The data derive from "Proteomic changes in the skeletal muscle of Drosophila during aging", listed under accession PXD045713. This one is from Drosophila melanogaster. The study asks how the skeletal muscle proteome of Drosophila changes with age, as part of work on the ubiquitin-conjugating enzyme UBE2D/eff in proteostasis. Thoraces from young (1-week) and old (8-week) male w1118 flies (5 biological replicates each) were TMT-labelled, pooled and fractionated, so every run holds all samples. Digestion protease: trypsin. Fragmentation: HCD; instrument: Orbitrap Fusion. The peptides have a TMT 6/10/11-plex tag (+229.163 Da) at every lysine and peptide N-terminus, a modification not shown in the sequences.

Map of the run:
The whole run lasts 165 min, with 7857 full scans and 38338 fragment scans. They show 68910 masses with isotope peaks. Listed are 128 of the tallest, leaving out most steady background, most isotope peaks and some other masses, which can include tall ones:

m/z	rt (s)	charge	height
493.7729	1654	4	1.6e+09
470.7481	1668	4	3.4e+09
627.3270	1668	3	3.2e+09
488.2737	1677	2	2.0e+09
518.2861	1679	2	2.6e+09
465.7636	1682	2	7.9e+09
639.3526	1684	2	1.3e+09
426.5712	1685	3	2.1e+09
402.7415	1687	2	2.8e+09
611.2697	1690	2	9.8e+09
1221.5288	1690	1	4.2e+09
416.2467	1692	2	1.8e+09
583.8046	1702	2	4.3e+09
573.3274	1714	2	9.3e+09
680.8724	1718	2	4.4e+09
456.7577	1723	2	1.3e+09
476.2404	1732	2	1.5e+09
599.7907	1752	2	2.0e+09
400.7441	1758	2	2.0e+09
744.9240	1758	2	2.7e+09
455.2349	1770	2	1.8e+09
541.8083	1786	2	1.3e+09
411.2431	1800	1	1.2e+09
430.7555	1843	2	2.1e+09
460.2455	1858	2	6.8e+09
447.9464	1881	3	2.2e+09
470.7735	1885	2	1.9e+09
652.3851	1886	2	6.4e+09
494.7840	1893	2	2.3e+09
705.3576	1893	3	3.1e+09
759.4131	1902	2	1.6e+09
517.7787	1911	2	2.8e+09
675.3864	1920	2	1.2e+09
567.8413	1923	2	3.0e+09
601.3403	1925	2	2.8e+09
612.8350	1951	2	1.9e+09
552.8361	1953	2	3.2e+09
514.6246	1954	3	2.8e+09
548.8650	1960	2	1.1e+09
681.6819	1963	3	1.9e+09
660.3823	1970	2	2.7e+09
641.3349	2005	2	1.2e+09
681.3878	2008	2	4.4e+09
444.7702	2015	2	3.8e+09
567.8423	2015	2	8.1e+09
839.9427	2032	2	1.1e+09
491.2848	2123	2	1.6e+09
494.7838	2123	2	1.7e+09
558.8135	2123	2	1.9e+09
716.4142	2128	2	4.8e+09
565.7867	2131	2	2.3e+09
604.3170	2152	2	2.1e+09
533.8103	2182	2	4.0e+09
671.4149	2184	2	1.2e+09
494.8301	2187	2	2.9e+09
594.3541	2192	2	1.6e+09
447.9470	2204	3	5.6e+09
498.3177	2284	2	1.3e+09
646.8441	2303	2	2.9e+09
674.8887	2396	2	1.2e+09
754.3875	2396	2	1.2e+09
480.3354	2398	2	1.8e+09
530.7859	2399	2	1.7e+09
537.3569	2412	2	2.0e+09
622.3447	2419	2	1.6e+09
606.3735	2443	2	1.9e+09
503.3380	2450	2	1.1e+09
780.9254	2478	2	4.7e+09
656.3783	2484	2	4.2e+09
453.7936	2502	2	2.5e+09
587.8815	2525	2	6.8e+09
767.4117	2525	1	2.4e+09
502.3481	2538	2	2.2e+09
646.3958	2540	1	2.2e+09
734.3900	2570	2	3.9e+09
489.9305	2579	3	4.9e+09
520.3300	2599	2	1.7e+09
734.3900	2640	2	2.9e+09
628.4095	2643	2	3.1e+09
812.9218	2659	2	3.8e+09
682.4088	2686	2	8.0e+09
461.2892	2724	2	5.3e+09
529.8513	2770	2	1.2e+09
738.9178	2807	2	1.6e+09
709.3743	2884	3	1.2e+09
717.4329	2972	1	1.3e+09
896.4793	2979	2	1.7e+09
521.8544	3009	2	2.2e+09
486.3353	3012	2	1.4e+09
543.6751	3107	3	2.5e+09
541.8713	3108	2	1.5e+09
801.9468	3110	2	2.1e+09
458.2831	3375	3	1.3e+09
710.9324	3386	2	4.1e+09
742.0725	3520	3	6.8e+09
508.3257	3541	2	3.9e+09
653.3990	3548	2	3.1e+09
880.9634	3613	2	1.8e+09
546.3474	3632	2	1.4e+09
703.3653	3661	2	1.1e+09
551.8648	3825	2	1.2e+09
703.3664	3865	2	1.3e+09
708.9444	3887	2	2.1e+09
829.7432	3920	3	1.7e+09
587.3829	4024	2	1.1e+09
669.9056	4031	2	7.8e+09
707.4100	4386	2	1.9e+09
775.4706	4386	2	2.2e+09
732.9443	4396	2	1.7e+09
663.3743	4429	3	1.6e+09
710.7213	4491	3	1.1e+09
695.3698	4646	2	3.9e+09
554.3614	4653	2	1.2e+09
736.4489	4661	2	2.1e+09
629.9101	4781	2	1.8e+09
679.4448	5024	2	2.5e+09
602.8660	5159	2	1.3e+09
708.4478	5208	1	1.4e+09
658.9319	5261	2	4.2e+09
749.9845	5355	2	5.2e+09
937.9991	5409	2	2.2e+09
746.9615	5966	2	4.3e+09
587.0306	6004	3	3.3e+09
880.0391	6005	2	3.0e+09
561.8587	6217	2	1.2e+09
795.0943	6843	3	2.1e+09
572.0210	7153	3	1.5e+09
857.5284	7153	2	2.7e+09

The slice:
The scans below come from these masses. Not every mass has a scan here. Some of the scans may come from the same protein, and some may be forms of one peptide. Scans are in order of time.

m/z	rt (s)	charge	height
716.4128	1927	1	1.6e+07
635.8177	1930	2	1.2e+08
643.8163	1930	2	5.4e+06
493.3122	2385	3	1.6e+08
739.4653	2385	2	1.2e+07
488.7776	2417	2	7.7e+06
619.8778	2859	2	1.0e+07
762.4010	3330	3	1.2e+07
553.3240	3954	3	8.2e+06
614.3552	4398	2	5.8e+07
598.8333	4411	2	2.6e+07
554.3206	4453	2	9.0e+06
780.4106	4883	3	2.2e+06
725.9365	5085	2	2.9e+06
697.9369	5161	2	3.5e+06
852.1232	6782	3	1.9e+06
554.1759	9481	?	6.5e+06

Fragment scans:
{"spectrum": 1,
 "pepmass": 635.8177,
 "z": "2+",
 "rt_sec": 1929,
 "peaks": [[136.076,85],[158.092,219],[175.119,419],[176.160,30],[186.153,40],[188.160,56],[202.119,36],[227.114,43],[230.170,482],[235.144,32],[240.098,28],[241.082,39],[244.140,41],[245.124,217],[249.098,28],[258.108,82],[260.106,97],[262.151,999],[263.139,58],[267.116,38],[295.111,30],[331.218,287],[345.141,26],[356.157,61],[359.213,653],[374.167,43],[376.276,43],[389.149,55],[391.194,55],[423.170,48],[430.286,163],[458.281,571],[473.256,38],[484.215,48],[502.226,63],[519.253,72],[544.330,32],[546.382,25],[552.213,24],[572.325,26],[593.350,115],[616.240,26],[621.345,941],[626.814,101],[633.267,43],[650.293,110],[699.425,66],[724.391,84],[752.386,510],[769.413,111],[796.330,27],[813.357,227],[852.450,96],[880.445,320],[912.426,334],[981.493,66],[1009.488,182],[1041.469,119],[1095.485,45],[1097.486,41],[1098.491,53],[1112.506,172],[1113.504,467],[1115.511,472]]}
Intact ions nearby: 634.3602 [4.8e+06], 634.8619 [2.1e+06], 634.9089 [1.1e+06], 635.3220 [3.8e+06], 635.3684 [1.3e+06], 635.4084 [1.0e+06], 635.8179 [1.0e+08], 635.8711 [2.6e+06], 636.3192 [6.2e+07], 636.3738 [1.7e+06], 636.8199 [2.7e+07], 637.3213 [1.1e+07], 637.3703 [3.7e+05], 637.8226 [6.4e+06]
Fragment matches: 175.119 is y1 +R, 262.151 is y2 +S, 391.194 is y3 +E, 519.253 is y4 +Q, 650.293 is y5 +M, 813.357 is y6 +Y, 912.426 is y7 +V, 359.213 is b1 +E, 458.281 is b2 +V, 621.345 is b3 +Y, 752.386 is b4 +M, 880.445 is b5 +Q, 1009.488 is b6 +E, 158.092 is y1-NH3, 244.140 is y2-H2O, 245.124 is y2-NH3, 374.167 is y3-NH3, 502.226 is y4-NH3, 633.267 is y5-NH3, 796.330 is y6-NH3, 331.218 is a1, 430.286 is a2, 593.350 is a3, 724.391 is a4, 852.450 is a5, 981.493 is a6, 626.814 is precursor-H2O^2+, 235.144 is int. VY-CO, 240.098 is int. QE-H2O, 258.108 is int. QE, 260.106 is int. MQ, 263.139 is int. VY, 267.116 is int. YM-CO, 295.111 is int. YM, 345.141 is int. QES, 389.149 is int. MQE, 423.170 is int. YMQ, 552.213 is int. YMQE, 136.076 is Y immonium, 230.170 is whole tag
Ranked matches:
1) EVYMQESR (confidence 99%)
Protein: Mitochondrial transcription factor A, isoform B (TFAM, Q86BR8)

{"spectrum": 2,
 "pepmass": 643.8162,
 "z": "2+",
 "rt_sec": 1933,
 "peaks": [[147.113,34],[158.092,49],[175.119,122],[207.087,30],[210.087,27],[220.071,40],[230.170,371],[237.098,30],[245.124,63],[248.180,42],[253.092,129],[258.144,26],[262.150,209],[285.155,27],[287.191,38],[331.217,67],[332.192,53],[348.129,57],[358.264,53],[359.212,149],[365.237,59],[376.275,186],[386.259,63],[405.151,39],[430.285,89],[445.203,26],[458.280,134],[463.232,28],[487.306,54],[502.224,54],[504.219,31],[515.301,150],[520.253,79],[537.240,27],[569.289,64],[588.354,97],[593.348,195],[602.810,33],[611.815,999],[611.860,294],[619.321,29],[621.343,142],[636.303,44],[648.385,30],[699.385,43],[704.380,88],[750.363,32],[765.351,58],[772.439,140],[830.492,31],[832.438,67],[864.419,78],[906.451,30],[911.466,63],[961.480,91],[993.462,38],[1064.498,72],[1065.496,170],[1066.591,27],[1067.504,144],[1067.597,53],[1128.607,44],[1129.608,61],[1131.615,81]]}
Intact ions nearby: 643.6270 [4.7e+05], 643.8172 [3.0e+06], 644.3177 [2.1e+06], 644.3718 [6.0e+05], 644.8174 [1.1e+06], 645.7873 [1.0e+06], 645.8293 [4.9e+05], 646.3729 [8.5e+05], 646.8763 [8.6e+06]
Compared with scan 1, the neutral mass is about 16.00 Da heavier. Shared peaks include scan 1's b1, b2, b3, y1 and y2.
Fragment matches: 175.119 is y1 +R, 262.150 is y2 +S, 359.212 is b1 +E, 458.280 is b2 +V, 621.343 is b3 +Y, 158.092 is y1-NH3, 245.124 is y2-NH3, 502.224 is y4-NH3, 765.351 is y6-CH4SO, 864.419 is y7-CH4SO, 704.380 is b4-CH4SO, 750.363 is b4-H2O, 832.438 is b5-CH4SO, 961.480 is b6-CH4SO, 331.217 is a1, 430.285 is a2, 593.348 is a3, 611.815 is precursor-CH4SO^2+, 230.170 is whole tag
Ranked matches:
1) EVYM(+15.99)QESR (confidence 99%)
Protein: Mitochondrial transcription factor A, isoform B (TFAM, Q86BR8)

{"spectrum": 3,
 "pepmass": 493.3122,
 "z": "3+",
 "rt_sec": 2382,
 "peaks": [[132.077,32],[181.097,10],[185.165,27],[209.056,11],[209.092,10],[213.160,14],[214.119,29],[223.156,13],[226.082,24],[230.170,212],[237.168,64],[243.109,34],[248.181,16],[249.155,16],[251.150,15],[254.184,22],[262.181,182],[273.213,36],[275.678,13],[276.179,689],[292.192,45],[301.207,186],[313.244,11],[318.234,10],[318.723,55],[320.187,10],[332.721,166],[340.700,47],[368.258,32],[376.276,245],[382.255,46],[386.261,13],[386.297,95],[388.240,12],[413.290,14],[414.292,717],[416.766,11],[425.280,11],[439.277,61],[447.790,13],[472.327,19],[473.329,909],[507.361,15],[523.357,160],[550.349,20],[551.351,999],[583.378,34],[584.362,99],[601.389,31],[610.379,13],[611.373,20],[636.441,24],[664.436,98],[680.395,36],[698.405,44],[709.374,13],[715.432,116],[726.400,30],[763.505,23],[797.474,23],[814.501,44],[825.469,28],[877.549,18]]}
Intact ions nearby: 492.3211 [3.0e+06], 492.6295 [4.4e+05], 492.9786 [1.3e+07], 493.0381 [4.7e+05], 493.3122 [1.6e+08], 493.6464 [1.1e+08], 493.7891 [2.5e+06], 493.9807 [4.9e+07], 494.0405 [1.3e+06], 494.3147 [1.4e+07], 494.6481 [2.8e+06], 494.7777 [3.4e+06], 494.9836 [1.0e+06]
Fragment matches: 376.276 is y1 +K, 473.329 is y2 +P, 237.168 is y2^2+, 601.389 is y3 +Q, 715.432 is y4 +N, 814.501 is y5 +V, 301.207 is b1 +A, 414.292 is b2 +I, 551.351 is b3 +H, 276.179 is b3^2+, 664.436 is b4 +I, 332.721 is b4^2+, 763.505 is b5 +V, 382.255 is b5^2+, 877.549 is b6 +N, 439.277 is b6^2+, 583.378 is y3-H2O, 584.362 is y3-NH3, 698.405 is y4-NH3, 797.474 is y5-NH3, 273.213 is a1, 386.297 is a2, 523.357 is a3, 636.441 is a4, 185.165 is int. IV-CO, 213.160 is int. IV, 214.119 is int. VN, 223.156 is int. IH-CO, 243.109 is int. NQ, 251.150 is int. IH, 230.170 is whole tag
Ranked matches:
1) AIHIVNQPK (confidence 99%)
Protein: LD41874p (Dmel\CG10237, Q9VIW5)

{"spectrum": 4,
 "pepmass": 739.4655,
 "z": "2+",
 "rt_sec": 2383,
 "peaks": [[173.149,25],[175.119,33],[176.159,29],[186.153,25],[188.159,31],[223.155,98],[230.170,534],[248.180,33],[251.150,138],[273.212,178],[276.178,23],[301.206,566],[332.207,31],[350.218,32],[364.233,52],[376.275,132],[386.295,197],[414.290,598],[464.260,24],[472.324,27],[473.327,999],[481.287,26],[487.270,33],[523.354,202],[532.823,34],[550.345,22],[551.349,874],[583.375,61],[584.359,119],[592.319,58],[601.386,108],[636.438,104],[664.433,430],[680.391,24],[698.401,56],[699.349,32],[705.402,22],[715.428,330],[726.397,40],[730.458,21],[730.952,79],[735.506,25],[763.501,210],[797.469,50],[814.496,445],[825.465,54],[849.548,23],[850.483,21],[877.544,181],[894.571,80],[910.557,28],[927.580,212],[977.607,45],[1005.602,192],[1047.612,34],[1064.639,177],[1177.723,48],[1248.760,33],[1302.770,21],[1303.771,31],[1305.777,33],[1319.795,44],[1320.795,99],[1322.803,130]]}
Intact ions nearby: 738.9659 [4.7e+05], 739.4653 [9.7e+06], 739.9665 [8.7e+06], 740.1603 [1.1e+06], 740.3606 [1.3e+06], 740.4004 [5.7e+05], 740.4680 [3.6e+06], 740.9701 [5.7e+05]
The same neutral mass as scan 3, at another charge and at about the same time. The peaks in common include that scan's b4, b5, b6, y1, y2, y3, y4 and y5.
Fragment matches: 376.275 is y1 +K, 473.327 is y2 +P, 601.386 is y3 +Q, 715.428 is y4 +N, 814.496 is y5 +V, 927.580 is y6 +I, 1064.639 is y7 +H, 532.823 is y7^2+, 1177.723 is y8 +I, 301.206 is b1 +A, 414.290 is b2 +I, 551.349 is b3 +H, 664.433 is b4 +I, 763.501 is b5 +V, 877.544 is b6 +N, 1005.602 is b7 +Q, 583.375 is y3-H2O, 584.359 is y3-NH3, 698.401 is y4-NH3, 797.469 is y5-NH3, 910.557 is y6-NH3, 1047.612 is y7-NH3, 273.212 is a1, 386.295 is a2, 523.354 is a3, 636.438 is a4, 735.506 is a5, 849.548 is a6, 977.607 is a7, 730.458 is precursor-H2O^2+, 730.952 is precursor-NH3^2+, 223.155 is int. IH-CO, 251.150 is int. IH, 350.218 is int. HIV, 364.233 is int. IHI, 464.260 is int. HIVN, 230.170 is whole tag
Ranked matches:
1) AIHIVNQPK (confidence 99%)
Protein: LD41874p (Dmel\CG10237, Q9VIW5)

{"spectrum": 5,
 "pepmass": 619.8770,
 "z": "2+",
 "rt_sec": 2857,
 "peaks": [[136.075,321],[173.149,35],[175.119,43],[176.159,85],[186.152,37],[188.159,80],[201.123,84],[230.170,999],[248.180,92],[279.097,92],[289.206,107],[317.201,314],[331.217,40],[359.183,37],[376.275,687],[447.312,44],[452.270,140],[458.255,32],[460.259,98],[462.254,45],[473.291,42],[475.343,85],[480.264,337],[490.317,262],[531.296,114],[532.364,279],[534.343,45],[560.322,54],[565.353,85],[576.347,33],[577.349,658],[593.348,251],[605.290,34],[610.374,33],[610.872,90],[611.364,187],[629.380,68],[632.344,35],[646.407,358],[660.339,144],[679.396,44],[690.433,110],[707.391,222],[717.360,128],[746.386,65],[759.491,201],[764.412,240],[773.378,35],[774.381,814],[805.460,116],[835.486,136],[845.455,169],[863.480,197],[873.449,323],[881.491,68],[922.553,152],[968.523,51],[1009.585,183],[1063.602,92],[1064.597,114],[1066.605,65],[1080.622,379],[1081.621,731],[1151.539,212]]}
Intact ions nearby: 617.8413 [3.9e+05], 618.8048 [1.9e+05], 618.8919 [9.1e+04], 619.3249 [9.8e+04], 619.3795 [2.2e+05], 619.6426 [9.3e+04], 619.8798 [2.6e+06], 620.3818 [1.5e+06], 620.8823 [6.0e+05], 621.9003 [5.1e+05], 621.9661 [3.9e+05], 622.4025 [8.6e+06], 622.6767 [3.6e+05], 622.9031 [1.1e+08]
Fragment matches: 376.275 is y1 +K, 475.343 is y2 +V, 532.364 is y3 +G, 646.407 is y4 +N, 759.491 is y5 +L, 922.553 is y6 +Y, 317.201 is b1 +S, 480.264 is b2 +Y, 593.348 is b3 +L, 707.391 is b4 +N, 764.412 is b5 +G, 863.480 is b6 +V, 629.380 is y4-NH3, 462.254 is b2-H2O, 289.206 is a1, 452.270 is a2, 565.353 is a3, 679.396 is a4, 835.486 is a6, 610.872 is precursor-H2O^2+, 611.364 is precursor-NH3^2+, 136.075 is Y immonium, 230.170 is whole tag
Ranked matches:
1) SYLNGVK (confidence 99%)
Protein: Chloride channel protein (ClC-b, Q7JZ25)

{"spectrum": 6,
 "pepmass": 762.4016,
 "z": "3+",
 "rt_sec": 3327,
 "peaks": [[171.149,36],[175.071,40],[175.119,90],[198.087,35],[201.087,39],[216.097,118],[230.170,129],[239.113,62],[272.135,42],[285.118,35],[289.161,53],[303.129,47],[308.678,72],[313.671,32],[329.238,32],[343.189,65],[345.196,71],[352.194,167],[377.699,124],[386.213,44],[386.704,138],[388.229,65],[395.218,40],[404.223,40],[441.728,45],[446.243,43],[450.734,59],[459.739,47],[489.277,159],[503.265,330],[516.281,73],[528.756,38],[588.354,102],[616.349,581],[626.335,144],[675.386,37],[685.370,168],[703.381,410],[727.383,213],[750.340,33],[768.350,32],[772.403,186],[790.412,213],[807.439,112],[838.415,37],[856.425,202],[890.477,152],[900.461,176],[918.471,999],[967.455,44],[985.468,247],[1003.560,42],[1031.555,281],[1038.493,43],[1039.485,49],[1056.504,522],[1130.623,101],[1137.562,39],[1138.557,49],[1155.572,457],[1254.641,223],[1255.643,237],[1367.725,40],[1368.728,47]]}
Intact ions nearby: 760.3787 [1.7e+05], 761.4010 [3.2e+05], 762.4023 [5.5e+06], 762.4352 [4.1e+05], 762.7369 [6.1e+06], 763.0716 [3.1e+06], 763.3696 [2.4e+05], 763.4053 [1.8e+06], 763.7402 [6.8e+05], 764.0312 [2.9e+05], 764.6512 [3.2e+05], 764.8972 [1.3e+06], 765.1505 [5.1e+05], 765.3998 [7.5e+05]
Fragment matches: 175.119 is y1 +R, 289.161 is y2 +N, 388.229 is y3 +V, 489.277 is y4 +T, 626.335 is y5 +H, 313.671 is y5^2+, 727.383 is y6 +T, 856.425 is y7 +E, 985.468 is y8 +E, 1056.504 is y9 +A, 528.756 is y9^2+, 1155.572 is y10 +V, 1254.641 is y11 +V, 1367.725 is y12 +I, 345.196 is b1 +D, 446.243 is b2 +T, 503.265 is b3 +G, 616.349 is b4 +L, 703.381 is b5 +S, 790.412 is b6 +S, 918.471 is b7 +Q, 1031.555 is b8 +I, 1130.623 is b9 +V, 272.135 is y2-NH3, 838.415 is y7-H2O, 967.455 is y8-H2O, 1038.493 is y9-H2O, 1039.485 is y9-NH3, 1137.562 is y10-H2O, 685.370 is b5-H2O, 772.403 is b6-H2O, 900.461 is b7-H2O, 588.354 is a4, 675.386 is a5, 890.477 is a7, 1003.560 is a8, 175.071 is int. SS, 198.087 is int. SQ-H2O, 201.087 is int. AE, 216.097 is int. SQ, 239.113 is int. TH, 285.118 is int. SSQ-H2O, 303.129 is int. SSQ, 230.170 is whole tag, 1138.557 is y10-H2O isotope, 1255.643 is y11 isotope, 1368.728 is y12 isotope
Ranked matches:
1) DTGLSSQIVVAEETHTVNR (confidence 99%)
Protein: Uncharacterized protein, isoform K (CG6448, M9PDE6)

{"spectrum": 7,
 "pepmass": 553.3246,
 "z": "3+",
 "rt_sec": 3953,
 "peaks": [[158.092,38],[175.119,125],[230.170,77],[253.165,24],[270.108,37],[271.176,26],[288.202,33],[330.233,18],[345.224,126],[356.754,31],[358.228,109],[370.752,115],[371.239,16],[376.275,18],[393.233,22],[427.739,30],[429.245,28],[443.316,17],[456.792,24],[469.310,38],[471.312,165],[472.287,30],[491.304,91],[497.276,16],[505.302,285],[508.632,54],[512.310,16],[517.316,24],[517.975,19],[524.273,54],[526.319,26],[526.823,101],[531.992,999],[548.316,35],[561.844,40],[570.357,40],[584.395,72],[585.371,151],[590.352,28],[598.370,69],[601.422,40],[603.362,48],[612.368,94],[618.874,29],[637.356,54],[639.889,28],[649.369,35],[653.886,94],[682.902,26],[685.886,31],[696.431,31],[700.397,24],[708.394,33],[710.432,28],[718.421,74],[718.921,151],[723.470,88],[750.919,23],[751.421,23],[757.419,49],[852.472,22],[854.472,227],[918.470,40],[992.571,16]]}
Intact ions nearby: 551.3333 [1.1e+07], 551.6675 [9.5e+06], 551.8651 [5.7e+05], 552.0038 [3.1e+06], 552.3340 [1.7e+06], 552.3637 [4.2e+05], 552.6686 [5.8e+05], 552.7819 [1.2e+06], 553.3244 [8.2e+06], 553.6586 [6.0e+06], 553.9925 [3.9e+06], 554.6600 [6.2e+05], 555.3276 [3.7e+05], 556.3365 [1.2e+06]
Fragment matches: 175.119 is y1 +R, 288.202 is y2 +L, 649.369 is y5 +LTM(+15.99), 918.470 is y8 +PGD, 358.228 is b1 +Q, 471.312 is b2 +L, 584.395 is b3 +L, 370.752 is b4^2+ +R, 505.302 is b7^2+ +PGD, 561.844 is b8^2+ +L, 612.368 is b9^2+ +T, 685.886 is b10^2+ +M(+15.99), 158.092 is y1-NH3, 271.176 is y2-NH3, 371.239 is y3-CH4SO, 472.287 is y4-CH4SO, 585.371 is y5-CH4SO, 700.397 is y6-CH4SO, 757.419 is y7-CH4SO, 854.472 is y8-CH4SO, 723.470 is b4-NH3, 992.571 is b7-NH3, 603.362 is b9-H2O^2+, 330.233 is a1, 443.316 is a2, 531.992 is precursor-CH4SO^3+, 270.108 is int. PGD, 230.170 is whole tag
Ranked matches:
1) QLLRPGDLTM(+15.99)LR (confidence 99%)
Protein: GH15759p (sxe2, Q9VEY9)

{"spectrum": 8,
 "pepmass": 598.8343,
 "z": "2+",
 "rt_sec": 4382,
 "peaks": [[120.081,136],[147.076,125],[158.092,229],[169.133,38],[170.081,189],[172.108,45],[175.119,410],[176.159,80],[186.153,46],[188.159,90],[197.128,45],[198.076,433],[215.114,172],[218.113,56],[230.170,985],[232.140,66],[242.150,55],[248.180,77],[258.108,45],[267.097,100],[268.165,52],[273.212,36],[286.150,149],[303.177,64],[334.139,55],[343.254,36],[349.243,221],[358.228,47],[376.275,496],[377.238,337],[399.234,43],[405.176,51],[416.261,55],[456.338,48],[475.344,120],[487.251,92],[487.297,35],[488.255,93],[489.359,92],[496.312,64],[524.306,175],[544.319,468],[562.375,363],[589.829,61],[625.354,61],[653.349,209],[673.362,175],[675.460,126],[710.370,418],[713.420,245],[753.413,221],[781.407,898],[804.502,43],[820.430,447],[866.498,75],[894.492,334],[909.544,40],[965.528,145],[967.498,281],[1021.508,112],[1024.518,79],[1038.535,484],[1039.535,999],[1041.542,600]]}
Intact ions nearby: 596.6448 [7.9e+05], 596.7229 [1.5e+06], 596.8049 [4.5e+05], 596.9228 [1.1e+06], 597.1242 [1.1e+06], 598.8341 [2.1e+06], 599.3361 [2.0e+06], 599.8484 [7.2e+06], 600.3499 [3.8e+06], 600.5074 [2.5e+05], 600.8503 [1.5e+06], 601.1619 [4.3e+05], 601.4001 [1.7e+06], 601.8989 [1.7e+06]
Fragment matches: 175.119 is y1 +R, 303.177 is y2 +Q, 416.261 is y3 +L, 487.297 is y4 +A, 544.319 is y5 +G, 653.349 is b3 +YPY, 710.370 is b4 +G, 781.407 is b5 +A, 894.492 is b6 +L, 158.092 is y1-NH3, 286.150 is y2-NH3, 399.234 is y3-NH3, 625.354 is a3, 753.413 is a5, 866.498 is a6, 589.829 is precursor-H2O^2+, 242.150 is int. GAL, 230.170 is whole tag
Ranked matches:
1) YPYGALQR (confidence 75%)
2) anything else (confidence 25%)
Protein: FI18256p1 (Pop1, Q7KVW2), if the peptide is right

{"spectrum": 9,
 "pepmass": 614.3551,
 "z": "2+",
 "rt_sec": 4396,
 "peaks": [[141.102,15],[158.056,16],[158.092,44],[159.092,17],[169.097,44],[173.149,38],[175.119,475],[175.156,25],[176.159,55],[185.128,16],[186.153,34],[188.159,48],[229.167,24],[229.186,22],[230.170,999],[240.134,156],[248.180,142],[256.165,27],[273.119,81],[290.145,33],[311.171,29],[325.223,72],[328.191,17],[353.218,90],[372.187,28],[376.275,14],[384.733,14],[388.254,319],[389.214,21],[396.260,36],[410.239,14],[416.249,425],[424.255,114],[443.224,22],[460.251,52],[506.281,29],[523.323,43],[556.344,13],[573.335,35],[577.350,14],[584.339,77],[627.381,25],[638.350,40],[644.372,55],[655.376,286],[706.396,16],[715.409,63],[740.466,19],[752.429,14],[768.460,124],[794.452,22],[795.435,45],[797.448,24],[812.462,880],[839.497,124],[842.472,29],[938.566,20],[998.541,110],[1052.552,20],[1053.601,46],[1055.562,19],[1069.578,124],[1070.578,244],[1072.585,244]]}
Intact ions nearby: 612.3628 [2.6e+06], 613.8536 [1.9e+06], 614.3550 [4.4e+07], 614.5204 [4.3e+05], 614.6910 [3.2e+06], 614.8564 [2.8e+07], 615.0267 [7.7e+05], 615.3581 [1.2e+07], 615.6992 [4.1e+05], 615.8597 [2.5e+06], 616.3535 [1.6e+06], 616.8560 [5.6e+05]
Fragment matches: 175.119 is y1 +R, 290.145 is y2 +D, 389.214 is y3 +V, 460.251 is y4 +A, 573.335 is y5 +I, 644.372 is y6 +A, 715.409 is y7 +A, 812.462 is y8 +P, 416.249 is b1 +W, 584.339 is b3 +PA, 655.376 is b4 +A, 768.460 is b5 +I, 839.497 is b6 +A, 938.566 is b7 +V, 1053.601 is b8 +D, 158.092 is y1-NH3, 273.119 is y2-NH3, 372.187 is y3-NH3, 443.224 is y4-NH3, 794.452 is y8-H2O, 795.435 is y8-NH3, 388.254 is a1, 556.344 is a3, 627.381 is a4, 740.466 is a5, 141.102 is int. PA-CO, 169.097 is int. PA, 185.128 is int. AI, 240.134 is int. PAA, 256.165 is int. AAI, 353.218 is int. PAAI, 424.255 is int. PAAIA, 523.323 is int. PAAIAV, 159.092 is W immonium, 230.170 is whole tag
Ranked matches:
1) WPAAIAVDR (confidence 99%)
Protein: Probable cytochrome P450 9f2 (Cyp9f2, Q9VG82)

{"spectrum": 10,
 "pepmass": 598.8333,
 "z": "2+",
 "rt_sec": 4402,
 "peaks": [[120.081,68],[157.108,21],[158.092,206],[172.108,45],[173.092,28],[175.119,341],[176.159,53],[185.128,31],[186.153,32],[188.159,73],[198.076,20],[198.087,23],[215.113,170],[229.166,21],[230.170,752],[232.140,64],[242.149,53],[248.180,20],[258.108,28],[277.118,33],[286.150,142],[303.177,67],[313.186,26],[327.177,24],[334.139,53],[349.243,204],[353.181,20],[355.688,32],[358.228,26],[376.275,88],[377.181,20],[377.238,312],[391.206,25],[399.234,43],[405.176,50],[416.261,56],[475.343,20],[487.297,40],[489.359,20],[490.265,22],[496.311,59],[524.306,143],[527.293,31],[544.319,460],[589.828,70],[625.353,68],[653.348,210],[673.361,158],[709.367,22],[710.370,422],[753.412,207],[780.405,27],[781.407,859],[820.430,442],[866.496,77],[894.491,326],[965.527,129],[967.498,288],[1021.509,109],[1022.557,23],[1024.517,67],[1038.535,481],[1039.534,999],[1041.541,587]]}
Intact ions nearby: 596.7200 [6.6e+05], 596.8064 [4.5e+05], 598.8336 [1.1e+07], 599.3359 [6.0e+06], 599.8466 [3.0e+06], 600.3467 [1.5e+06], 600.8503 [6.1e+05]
Fragment matches: 175.119 is y1 +R, 303.177 is y2 +Q, 416.261 is y3 +L, 487.297 is y4 +A, 544.319 is y5 +G, 653.348 is b3 +YPY, 710.370 is b4 +G, 781.407 is b5 +A, 894.491 is b6 +L, 1022.557 is b7 +Q, 157.108 is y1-H2O, 158.092 is y1-NH3, 286.150 is y2-NH3, 399.234 is y3-NH3, 527.293 is y5-NH3, 625.353 is a3, 753.412 is a5, 866.496 is a6, 589.828 is precursor-H2O^2+, 242.149 is int. GAL, 313.186 is int. ALQ, 230.170 is whole tag
Ranked matches:
1) YPYGALQR (confidence 80%)
2) anything else (confidence 20%)
Protein: FI18256p1 (Pop1, Q7KVW2), if the peptide is right

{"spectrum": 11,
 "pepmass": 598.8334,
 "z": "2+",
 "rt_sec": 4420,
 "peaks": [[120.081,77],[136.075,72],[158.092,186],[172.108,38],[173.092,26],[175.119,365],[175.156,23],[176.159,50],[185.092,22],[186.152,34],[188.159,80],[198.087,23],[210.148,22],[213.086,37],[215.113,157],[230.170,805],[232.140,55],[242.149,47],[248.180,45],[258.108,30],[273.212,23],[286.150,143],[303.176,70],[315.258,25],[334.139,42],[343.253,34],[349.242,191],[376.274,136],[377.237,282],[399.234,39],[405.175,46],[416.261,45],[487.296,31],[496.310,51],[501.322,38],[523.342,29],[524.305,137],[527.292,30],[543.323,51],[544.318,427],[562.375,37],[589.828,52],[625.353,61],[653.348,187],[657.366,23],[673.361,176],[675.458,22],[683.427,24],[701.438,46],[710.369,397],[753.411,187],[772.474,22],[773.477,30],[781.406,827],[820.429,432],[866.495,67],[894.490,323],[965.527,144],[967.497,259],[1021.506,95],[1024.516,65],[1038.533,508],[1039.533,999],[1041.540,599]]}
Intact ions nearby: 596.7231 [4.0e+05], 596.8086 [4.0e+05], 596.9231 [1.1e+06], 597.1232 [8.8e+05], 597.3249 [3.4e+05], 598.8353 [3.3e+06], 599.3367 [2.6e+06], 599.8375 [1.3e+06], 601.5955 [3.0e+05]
Fragment matches: 175.119 is y1 +R, 303.176 is y2 +Q, 416.261 is y3 +L, 487.296 is y4 +A, 544.318 is y5 +G, 653.348 is b3 +YPY, 710.369 is b4 +G, 781.406 is b5 +A, 894.490 is b6 +L, 158.092 is y1-NH3, 286.150 is y2-NH3, 399.234 is y3-NH3, 527.292 is y5-NH3, 625.353 is a3, 753.411 is a5, 866.495 is a6, 589.828 is precursor-H2O^2+, 242.149 is int. GAL, 136.075 is Y immonium, 230.170 is whole tag
Ranked matches:
1) YPYGALQR (confidence 80%)
2) anything else (confidence 20%)
Protein: FI18256p1 (Pop1, Q7KVW2), if the peptide is right

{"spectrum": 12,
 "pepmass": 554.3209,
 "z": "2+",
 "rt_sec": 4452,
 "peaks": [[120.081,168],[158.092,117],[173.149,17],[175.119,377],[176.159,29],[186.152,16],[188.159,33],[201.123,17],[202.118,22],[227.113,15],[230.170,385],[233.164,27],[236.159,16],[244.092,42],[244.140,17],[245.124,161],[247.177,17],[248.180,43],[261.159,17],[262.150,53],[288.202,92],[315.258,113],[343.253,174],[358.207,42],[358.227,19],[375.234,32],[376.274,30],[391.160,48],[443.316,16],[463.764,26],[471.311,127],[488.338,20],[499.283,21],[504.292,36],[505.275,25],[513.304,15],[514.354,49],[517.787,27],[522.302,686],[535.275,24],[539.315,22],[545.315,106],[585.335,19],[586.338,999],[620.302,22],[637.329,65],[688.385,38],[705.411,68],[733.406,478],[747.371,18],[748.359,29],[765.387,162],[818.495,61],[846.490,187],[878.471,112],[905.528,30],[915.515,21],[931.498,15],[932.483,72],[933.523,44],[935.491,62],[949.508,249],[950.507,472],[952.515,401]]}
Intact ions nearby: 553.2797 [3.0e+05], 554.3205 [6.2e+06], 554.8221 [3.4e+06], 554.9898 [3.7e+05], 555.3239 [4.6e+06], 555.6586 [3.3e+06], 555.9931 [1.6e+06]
Fragment matches: 175.119 is y1 +R, 262.150 is y2 +S, 375.234 is y3 +L, 522.302 is y4 +F, 637.329 is y5 +D, 765.387 is y6 +Q, 343.253 is b1 +L, 471.311 is b2 +Q, 586.338 is b3 +D, 733.406 is b4 +F, 846.490 is b5 +L, 933.523 is b6 +S, 158.092 is y1-NH3, 244.140 is y2-H2O, 245.124 is y2-NH3, 358.207 is y3-NH3, 504.292 is y4-H2O, 505.275 is y4-NH3, 620.302 is y5-NH3, 747.371 is y6-H2O, 748.359 is y6-NH3, 915.515 is b6-H2O, 315.258 is a1, 443.316 is a2, 705.411 is a4, 818.495 is a5, 905.528 is a6, 545.315 is precursor-H2O^2+, 201.123 is int. LS, 233.164 is int. FL-CO, 244.092 is int. QD, 261.159 is int. FL, 391.160 is int. QDF, 120.081 is F immonium, 230.170 is whole tag
Ranked matches:
1) LQDFLSR (confidence 99%)
Protein: Peroxisomal biogenesis factor 3 (Pex3, Q9VUL8)

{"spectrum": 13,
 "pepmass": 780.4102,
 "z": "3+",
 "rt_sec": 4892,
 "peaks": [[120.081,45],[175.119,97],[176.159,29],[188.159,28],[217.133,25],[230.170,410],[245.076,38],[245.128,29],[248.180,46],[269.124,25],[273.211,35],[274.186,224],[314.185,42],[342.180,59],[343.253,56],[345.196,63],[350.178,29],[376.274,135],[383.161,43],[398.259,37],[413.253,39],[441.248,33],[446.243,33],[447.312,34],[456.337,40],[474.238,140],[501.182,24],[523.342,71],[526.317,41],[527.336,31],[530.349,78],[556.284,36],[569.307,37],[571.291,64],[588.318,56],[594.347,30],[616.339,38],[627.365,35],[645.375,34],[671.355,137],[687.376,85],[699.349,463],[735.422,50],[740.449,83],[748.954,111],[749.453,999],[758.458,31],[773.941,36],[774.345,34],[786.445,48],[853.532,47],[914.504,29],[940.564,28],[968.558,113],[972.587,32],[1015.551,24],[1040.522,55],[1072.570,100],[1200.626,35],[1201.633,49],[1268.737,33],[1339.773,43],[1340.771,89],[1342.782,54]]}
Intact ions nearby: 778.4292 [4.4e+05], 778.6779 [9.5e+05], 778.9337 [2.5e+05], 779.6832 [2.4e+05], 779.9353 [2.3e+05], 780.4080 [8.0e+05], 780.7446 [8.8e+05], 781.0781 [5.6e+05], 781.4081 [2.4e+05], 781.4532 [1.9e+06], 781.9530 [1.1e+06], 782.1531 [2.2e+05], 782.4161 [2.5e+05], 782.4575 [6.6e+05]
Fragment matches: 175.119 is y1 +R, 274.186 is y2 +V, 616.339 is y5 +IND, 687.376 is y6 +A, 786.445 is y7 +V, 914.504 is y8 +Q, 1015.551 is y9 +T, 1072.570 is y10 +G, 1200.626 is y11 +Q, 345.196 is b1 +D, 474.238 is b2 +E, 571.291 is b3 +P, 699.349 is b4 +Q, 1040.522 is b7 +PPF, 446.243 is a2, 671.355 is a4, 342.180 is int. PPF, 441.248 is int. PPFV, 569.307 is int. PPFVQ, 120.081 is F immonium, 230.170 is whole tag, 1201.633 is y11 isotope
Ranked matches:
1) DEPQPPFVQGTQVAINDVR (confidence 99%)
Protein: DNA topoisomerase 3-beta (Top3beta, O96651)

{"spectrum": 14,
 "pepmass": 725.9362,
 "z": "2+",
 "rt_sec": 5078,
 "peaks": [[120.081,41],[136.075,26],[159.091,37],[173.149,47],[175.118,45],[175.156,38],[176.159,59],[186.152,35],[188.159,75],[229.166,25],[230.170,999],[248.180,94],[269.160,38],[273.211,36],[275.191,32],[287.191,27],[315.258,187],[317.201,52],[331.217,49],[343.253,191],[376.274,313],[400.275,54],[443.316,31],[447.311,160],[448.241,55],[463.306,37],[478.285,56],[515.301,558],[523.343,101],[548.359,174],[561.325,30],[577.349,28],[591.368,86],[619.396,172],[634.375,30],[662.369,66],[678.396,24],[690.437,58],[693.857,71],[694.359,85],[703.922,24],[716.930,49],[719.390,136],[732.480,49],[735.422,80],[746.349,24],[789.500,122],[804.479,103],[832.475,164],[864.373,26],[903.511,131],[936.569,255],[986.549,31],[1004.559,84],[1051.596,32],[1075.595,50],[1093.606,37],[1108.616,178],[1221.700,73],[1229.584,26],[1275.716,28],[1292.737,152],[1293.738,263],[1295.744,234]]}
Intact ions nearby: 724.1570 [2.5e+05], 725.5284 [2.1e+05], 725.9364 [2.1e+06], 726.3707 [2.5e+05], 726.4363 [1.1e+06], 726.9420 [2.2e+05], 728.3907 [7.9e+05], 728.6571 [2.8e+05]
Fragment matches: 376.274 is y1 +K, 447.311 is y2 +A, 548.359 is y3 +T, 619.396 is y4 +A, 732.480 is y5 +L, 789.500 is y6 +G, 936.569 is y7 +F, 1051.596 is y8 +D, 1108.616 is y9 +G, 343.253 is b1 +I, 400.275 is b2 +G, 515.301 is b3 +D, 662.369 is b4 +F, 719.390 is b5 +G, 832.475 is b6 +L, 903.511 is b7 +A, 1004.559 is b8 +T, 1075.595 is b9 +A, 986.549 is b8-H2O, 315.258 is a1, 634.375 is a4, 804.479 is a6, 716.930 is precursor-H2O^2+, 120.081 is F immonium, 230.170 is whole tag
Ranked matches:
1) IGDFGLATAK (confidence 99%)
Protein: Raf homolog serine/threonine-protein kinase Raf (Raf, P11346)

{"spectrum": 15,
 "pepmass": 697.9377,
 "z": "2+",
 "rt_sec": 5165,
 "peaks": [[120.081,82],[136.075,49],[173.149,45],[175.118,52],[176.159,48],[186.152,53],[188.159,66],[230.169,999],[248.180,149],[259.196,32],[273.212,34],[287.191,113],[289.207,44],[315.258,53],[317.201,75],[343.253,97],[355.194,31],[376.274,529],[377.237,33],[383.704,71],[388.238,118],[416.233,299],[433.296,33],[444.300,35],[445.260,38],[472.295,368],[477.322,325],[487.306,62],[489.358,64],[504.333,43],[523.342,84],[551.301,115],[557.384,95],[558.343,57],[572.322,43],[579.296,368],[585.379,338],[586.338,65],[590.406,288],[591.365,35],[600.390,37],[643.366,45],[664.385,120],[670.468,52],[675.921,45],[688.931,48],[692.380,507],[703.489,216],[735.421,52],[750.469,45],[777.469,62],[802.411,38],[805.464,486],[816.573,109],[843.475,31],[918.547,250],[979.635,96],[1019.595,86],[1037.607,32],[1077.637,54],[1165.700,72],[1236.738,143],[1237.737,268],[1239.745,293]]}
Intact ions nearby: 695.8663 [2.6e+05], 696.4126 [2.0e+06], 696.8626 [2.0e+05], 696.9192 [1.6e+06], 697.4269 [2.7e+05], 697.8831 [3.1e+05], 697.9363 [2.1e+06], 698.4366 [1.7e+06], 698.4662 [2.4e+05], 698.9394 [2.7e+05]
Fragment matches: 376.274 is y1 +K, 477.322 is y2 +T, 590.406 is y3 +L, 703.489 is y4 +L, 816.573 is y5 +L, 979.635 is y6 +Y, 287.191 is b1 +G, 416.233 is b2 +E, 579.296 is b3 +Y, 692.380 is b4 +L, 805.464 is b5 +L, 918.547 is b6 +L, 1019.595 is b7 +T, 259.196 is a1, 388.238 is a2, 551.301 is a3, 664.385 is a4, 777.469 is a5, 688.931 is precursor-H2O^2+, 136.075 is Y immonium, 230.169 is whole tag
Ranked matches:
1) GEYLLLTK (confidence 99%)
Protein: L-2-hydroxyglutarate dehydrogenase, mitochondrial (L2HGDH, Q9VJ28)

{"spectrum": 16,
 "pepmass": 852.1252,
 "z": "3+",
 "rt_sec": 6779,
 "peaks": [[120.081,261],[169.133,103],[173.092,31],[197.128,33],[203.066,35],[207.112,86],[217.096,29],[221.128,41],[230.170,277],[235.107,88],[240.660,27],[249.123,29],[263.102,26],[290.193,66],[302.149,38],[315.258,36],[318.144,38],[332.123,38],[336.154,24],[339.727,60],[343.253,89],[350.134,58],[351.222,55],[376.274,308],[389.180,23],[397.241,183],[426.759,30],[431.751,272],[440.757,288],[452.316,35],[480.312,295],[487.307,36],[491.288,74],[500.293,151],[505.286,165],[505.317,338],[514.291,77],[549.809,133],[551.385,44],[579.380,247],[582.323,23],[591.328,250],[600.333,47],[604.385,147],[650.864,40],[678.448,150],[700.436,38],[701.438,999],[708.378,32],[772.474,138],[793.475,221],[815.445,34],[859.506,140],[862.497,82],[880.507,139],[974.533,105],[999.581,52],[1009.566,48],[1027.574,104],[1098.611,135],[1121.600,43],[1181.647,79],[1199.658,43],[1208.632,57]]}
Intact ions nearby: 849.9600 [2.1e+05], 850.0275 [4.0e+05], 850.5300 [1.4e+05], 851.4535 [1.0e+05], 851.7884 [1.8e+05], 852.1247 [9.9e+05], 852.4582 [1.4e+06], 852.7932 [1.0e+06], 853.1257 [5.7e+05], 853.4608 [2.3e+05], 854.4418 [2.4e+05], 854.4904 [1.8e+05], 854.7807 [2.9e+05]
Fragment matches: 376.274 is y1 +K, 505.317 is y2 +E, 604.385 is y3 +V, 701.438 is y4 +P, 351.222 is y4^2+, 772.474 is y5 +A, 859.506 is y6 +S, 974.533 is y7 +D, 1121.600 is y8 +F, 1208.632 is y9 +S, 343.253 is b1 +L, 480.312 is b2 +H, 240.660 is b2^2+, 579.380 is b3 +V, 290.193 is b3^2+, 678.448 is b4 +V, 339.727 is b4^2+, 793.475 is b5 +D, 397.241 is b5^2+, 880.507 is b6 +S, 440.757 is b6^2+, 1027.574 is b7 +F, 514.291 is b7^2+, 1098.611 is b8 +A, 549.809 is b8^2+, 1199.658 is b9 +T, 600.333 is b9^2+, 487.307 is y2-H2O, 862.497 is b6-H2O, 431.751 is b6-H2O^2+, 1009.566 is b7-H2O, 505.286 is b7-H2O^2+, 1181.647 is b9-H2O, 591.328 is b9-H2O^2+, 708.378 is b11-H2O^2+, 315.258 is a1, 452.316 is a2, 551.385 is a3, 999.581 is a7, 169.133 is int. PV-CO, 173.092 is int. AT, 197.128 is int. PV, 203.066 is int. DS, 207.112 is int. SF-CO, 217.096 is int. SF-H2O, 221.128 is int. TF-CO, 235.107 is int. SF, 249.123 is int. TF, 263.102 is int. FD, 318.144 is int. TFS-H2O, 332.123 is int. DSF-H2O, 336.154 is int. TFS, 350.134 is int. DSF, 120.081 is F immonium, 230.170 is whole tag
Ranked matches:
1) LHVVDSFATFSFDSAPVEK (confidence 99%)
Protein: LD45244p (Tbcb, Q7K1S6)

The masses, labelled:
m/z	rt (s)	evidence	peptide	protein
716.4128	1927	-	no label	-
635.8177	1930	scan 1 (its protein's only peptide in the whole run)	EVYMQESR	TFAM (rests on one peptide)
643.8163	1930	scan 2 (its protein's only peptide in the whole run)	EVYM(+15.99)QESR	TFAM (rests on one peptide)
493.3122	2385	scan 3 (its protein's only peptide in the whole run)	AIHIVNQPK	LD41874p (Q9VIW5) (rests on one peptide)
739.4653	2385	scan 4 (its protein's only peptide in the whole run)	AIHIVNQPK	LD41874p (Q9VIW5) (rests on one peptide)
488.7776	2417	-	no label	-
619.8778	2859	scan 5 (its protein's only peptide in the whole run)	SYLNGVK	ClC-b (rests on one peptide)
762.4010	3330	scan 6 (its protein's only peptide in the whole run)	DTGLSSQIVVAEETHTVNR	Uncharacterized protein, isoform K (M9PDE6) (rests on one peptide)
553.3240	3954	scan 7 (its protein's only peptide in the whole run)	QLLRPGDLTM(+15.99)LR	sxe2 (rests on one peptide)
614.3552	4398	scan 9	WPAAIAVDR	Cyp9f2
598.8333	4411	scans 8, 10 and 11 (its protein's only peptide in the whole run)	YPYGALQR (uncertain)	Pop1, if the peptide is right (rests on one peptide)
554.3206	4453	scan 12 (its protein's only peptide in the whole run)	LQDFLSR	Pex3 (rests on one peptide)
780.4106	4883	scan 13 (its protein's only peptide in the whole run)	DEPQPPFVQGTQVAINDVR	Top3beta (rests on one peptide)
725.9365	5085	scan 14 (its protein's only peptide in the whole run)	IGDFGLATAK	Raf (rests on one peptide)
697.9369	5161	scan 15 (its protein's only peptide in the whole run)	GEYLLLTK	L2HGDH (rests on one peptide)
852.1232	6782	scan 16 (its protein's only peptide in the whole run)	LHVVDSFATFSFDSAPVEK	Tbcb (rests on one peptide)
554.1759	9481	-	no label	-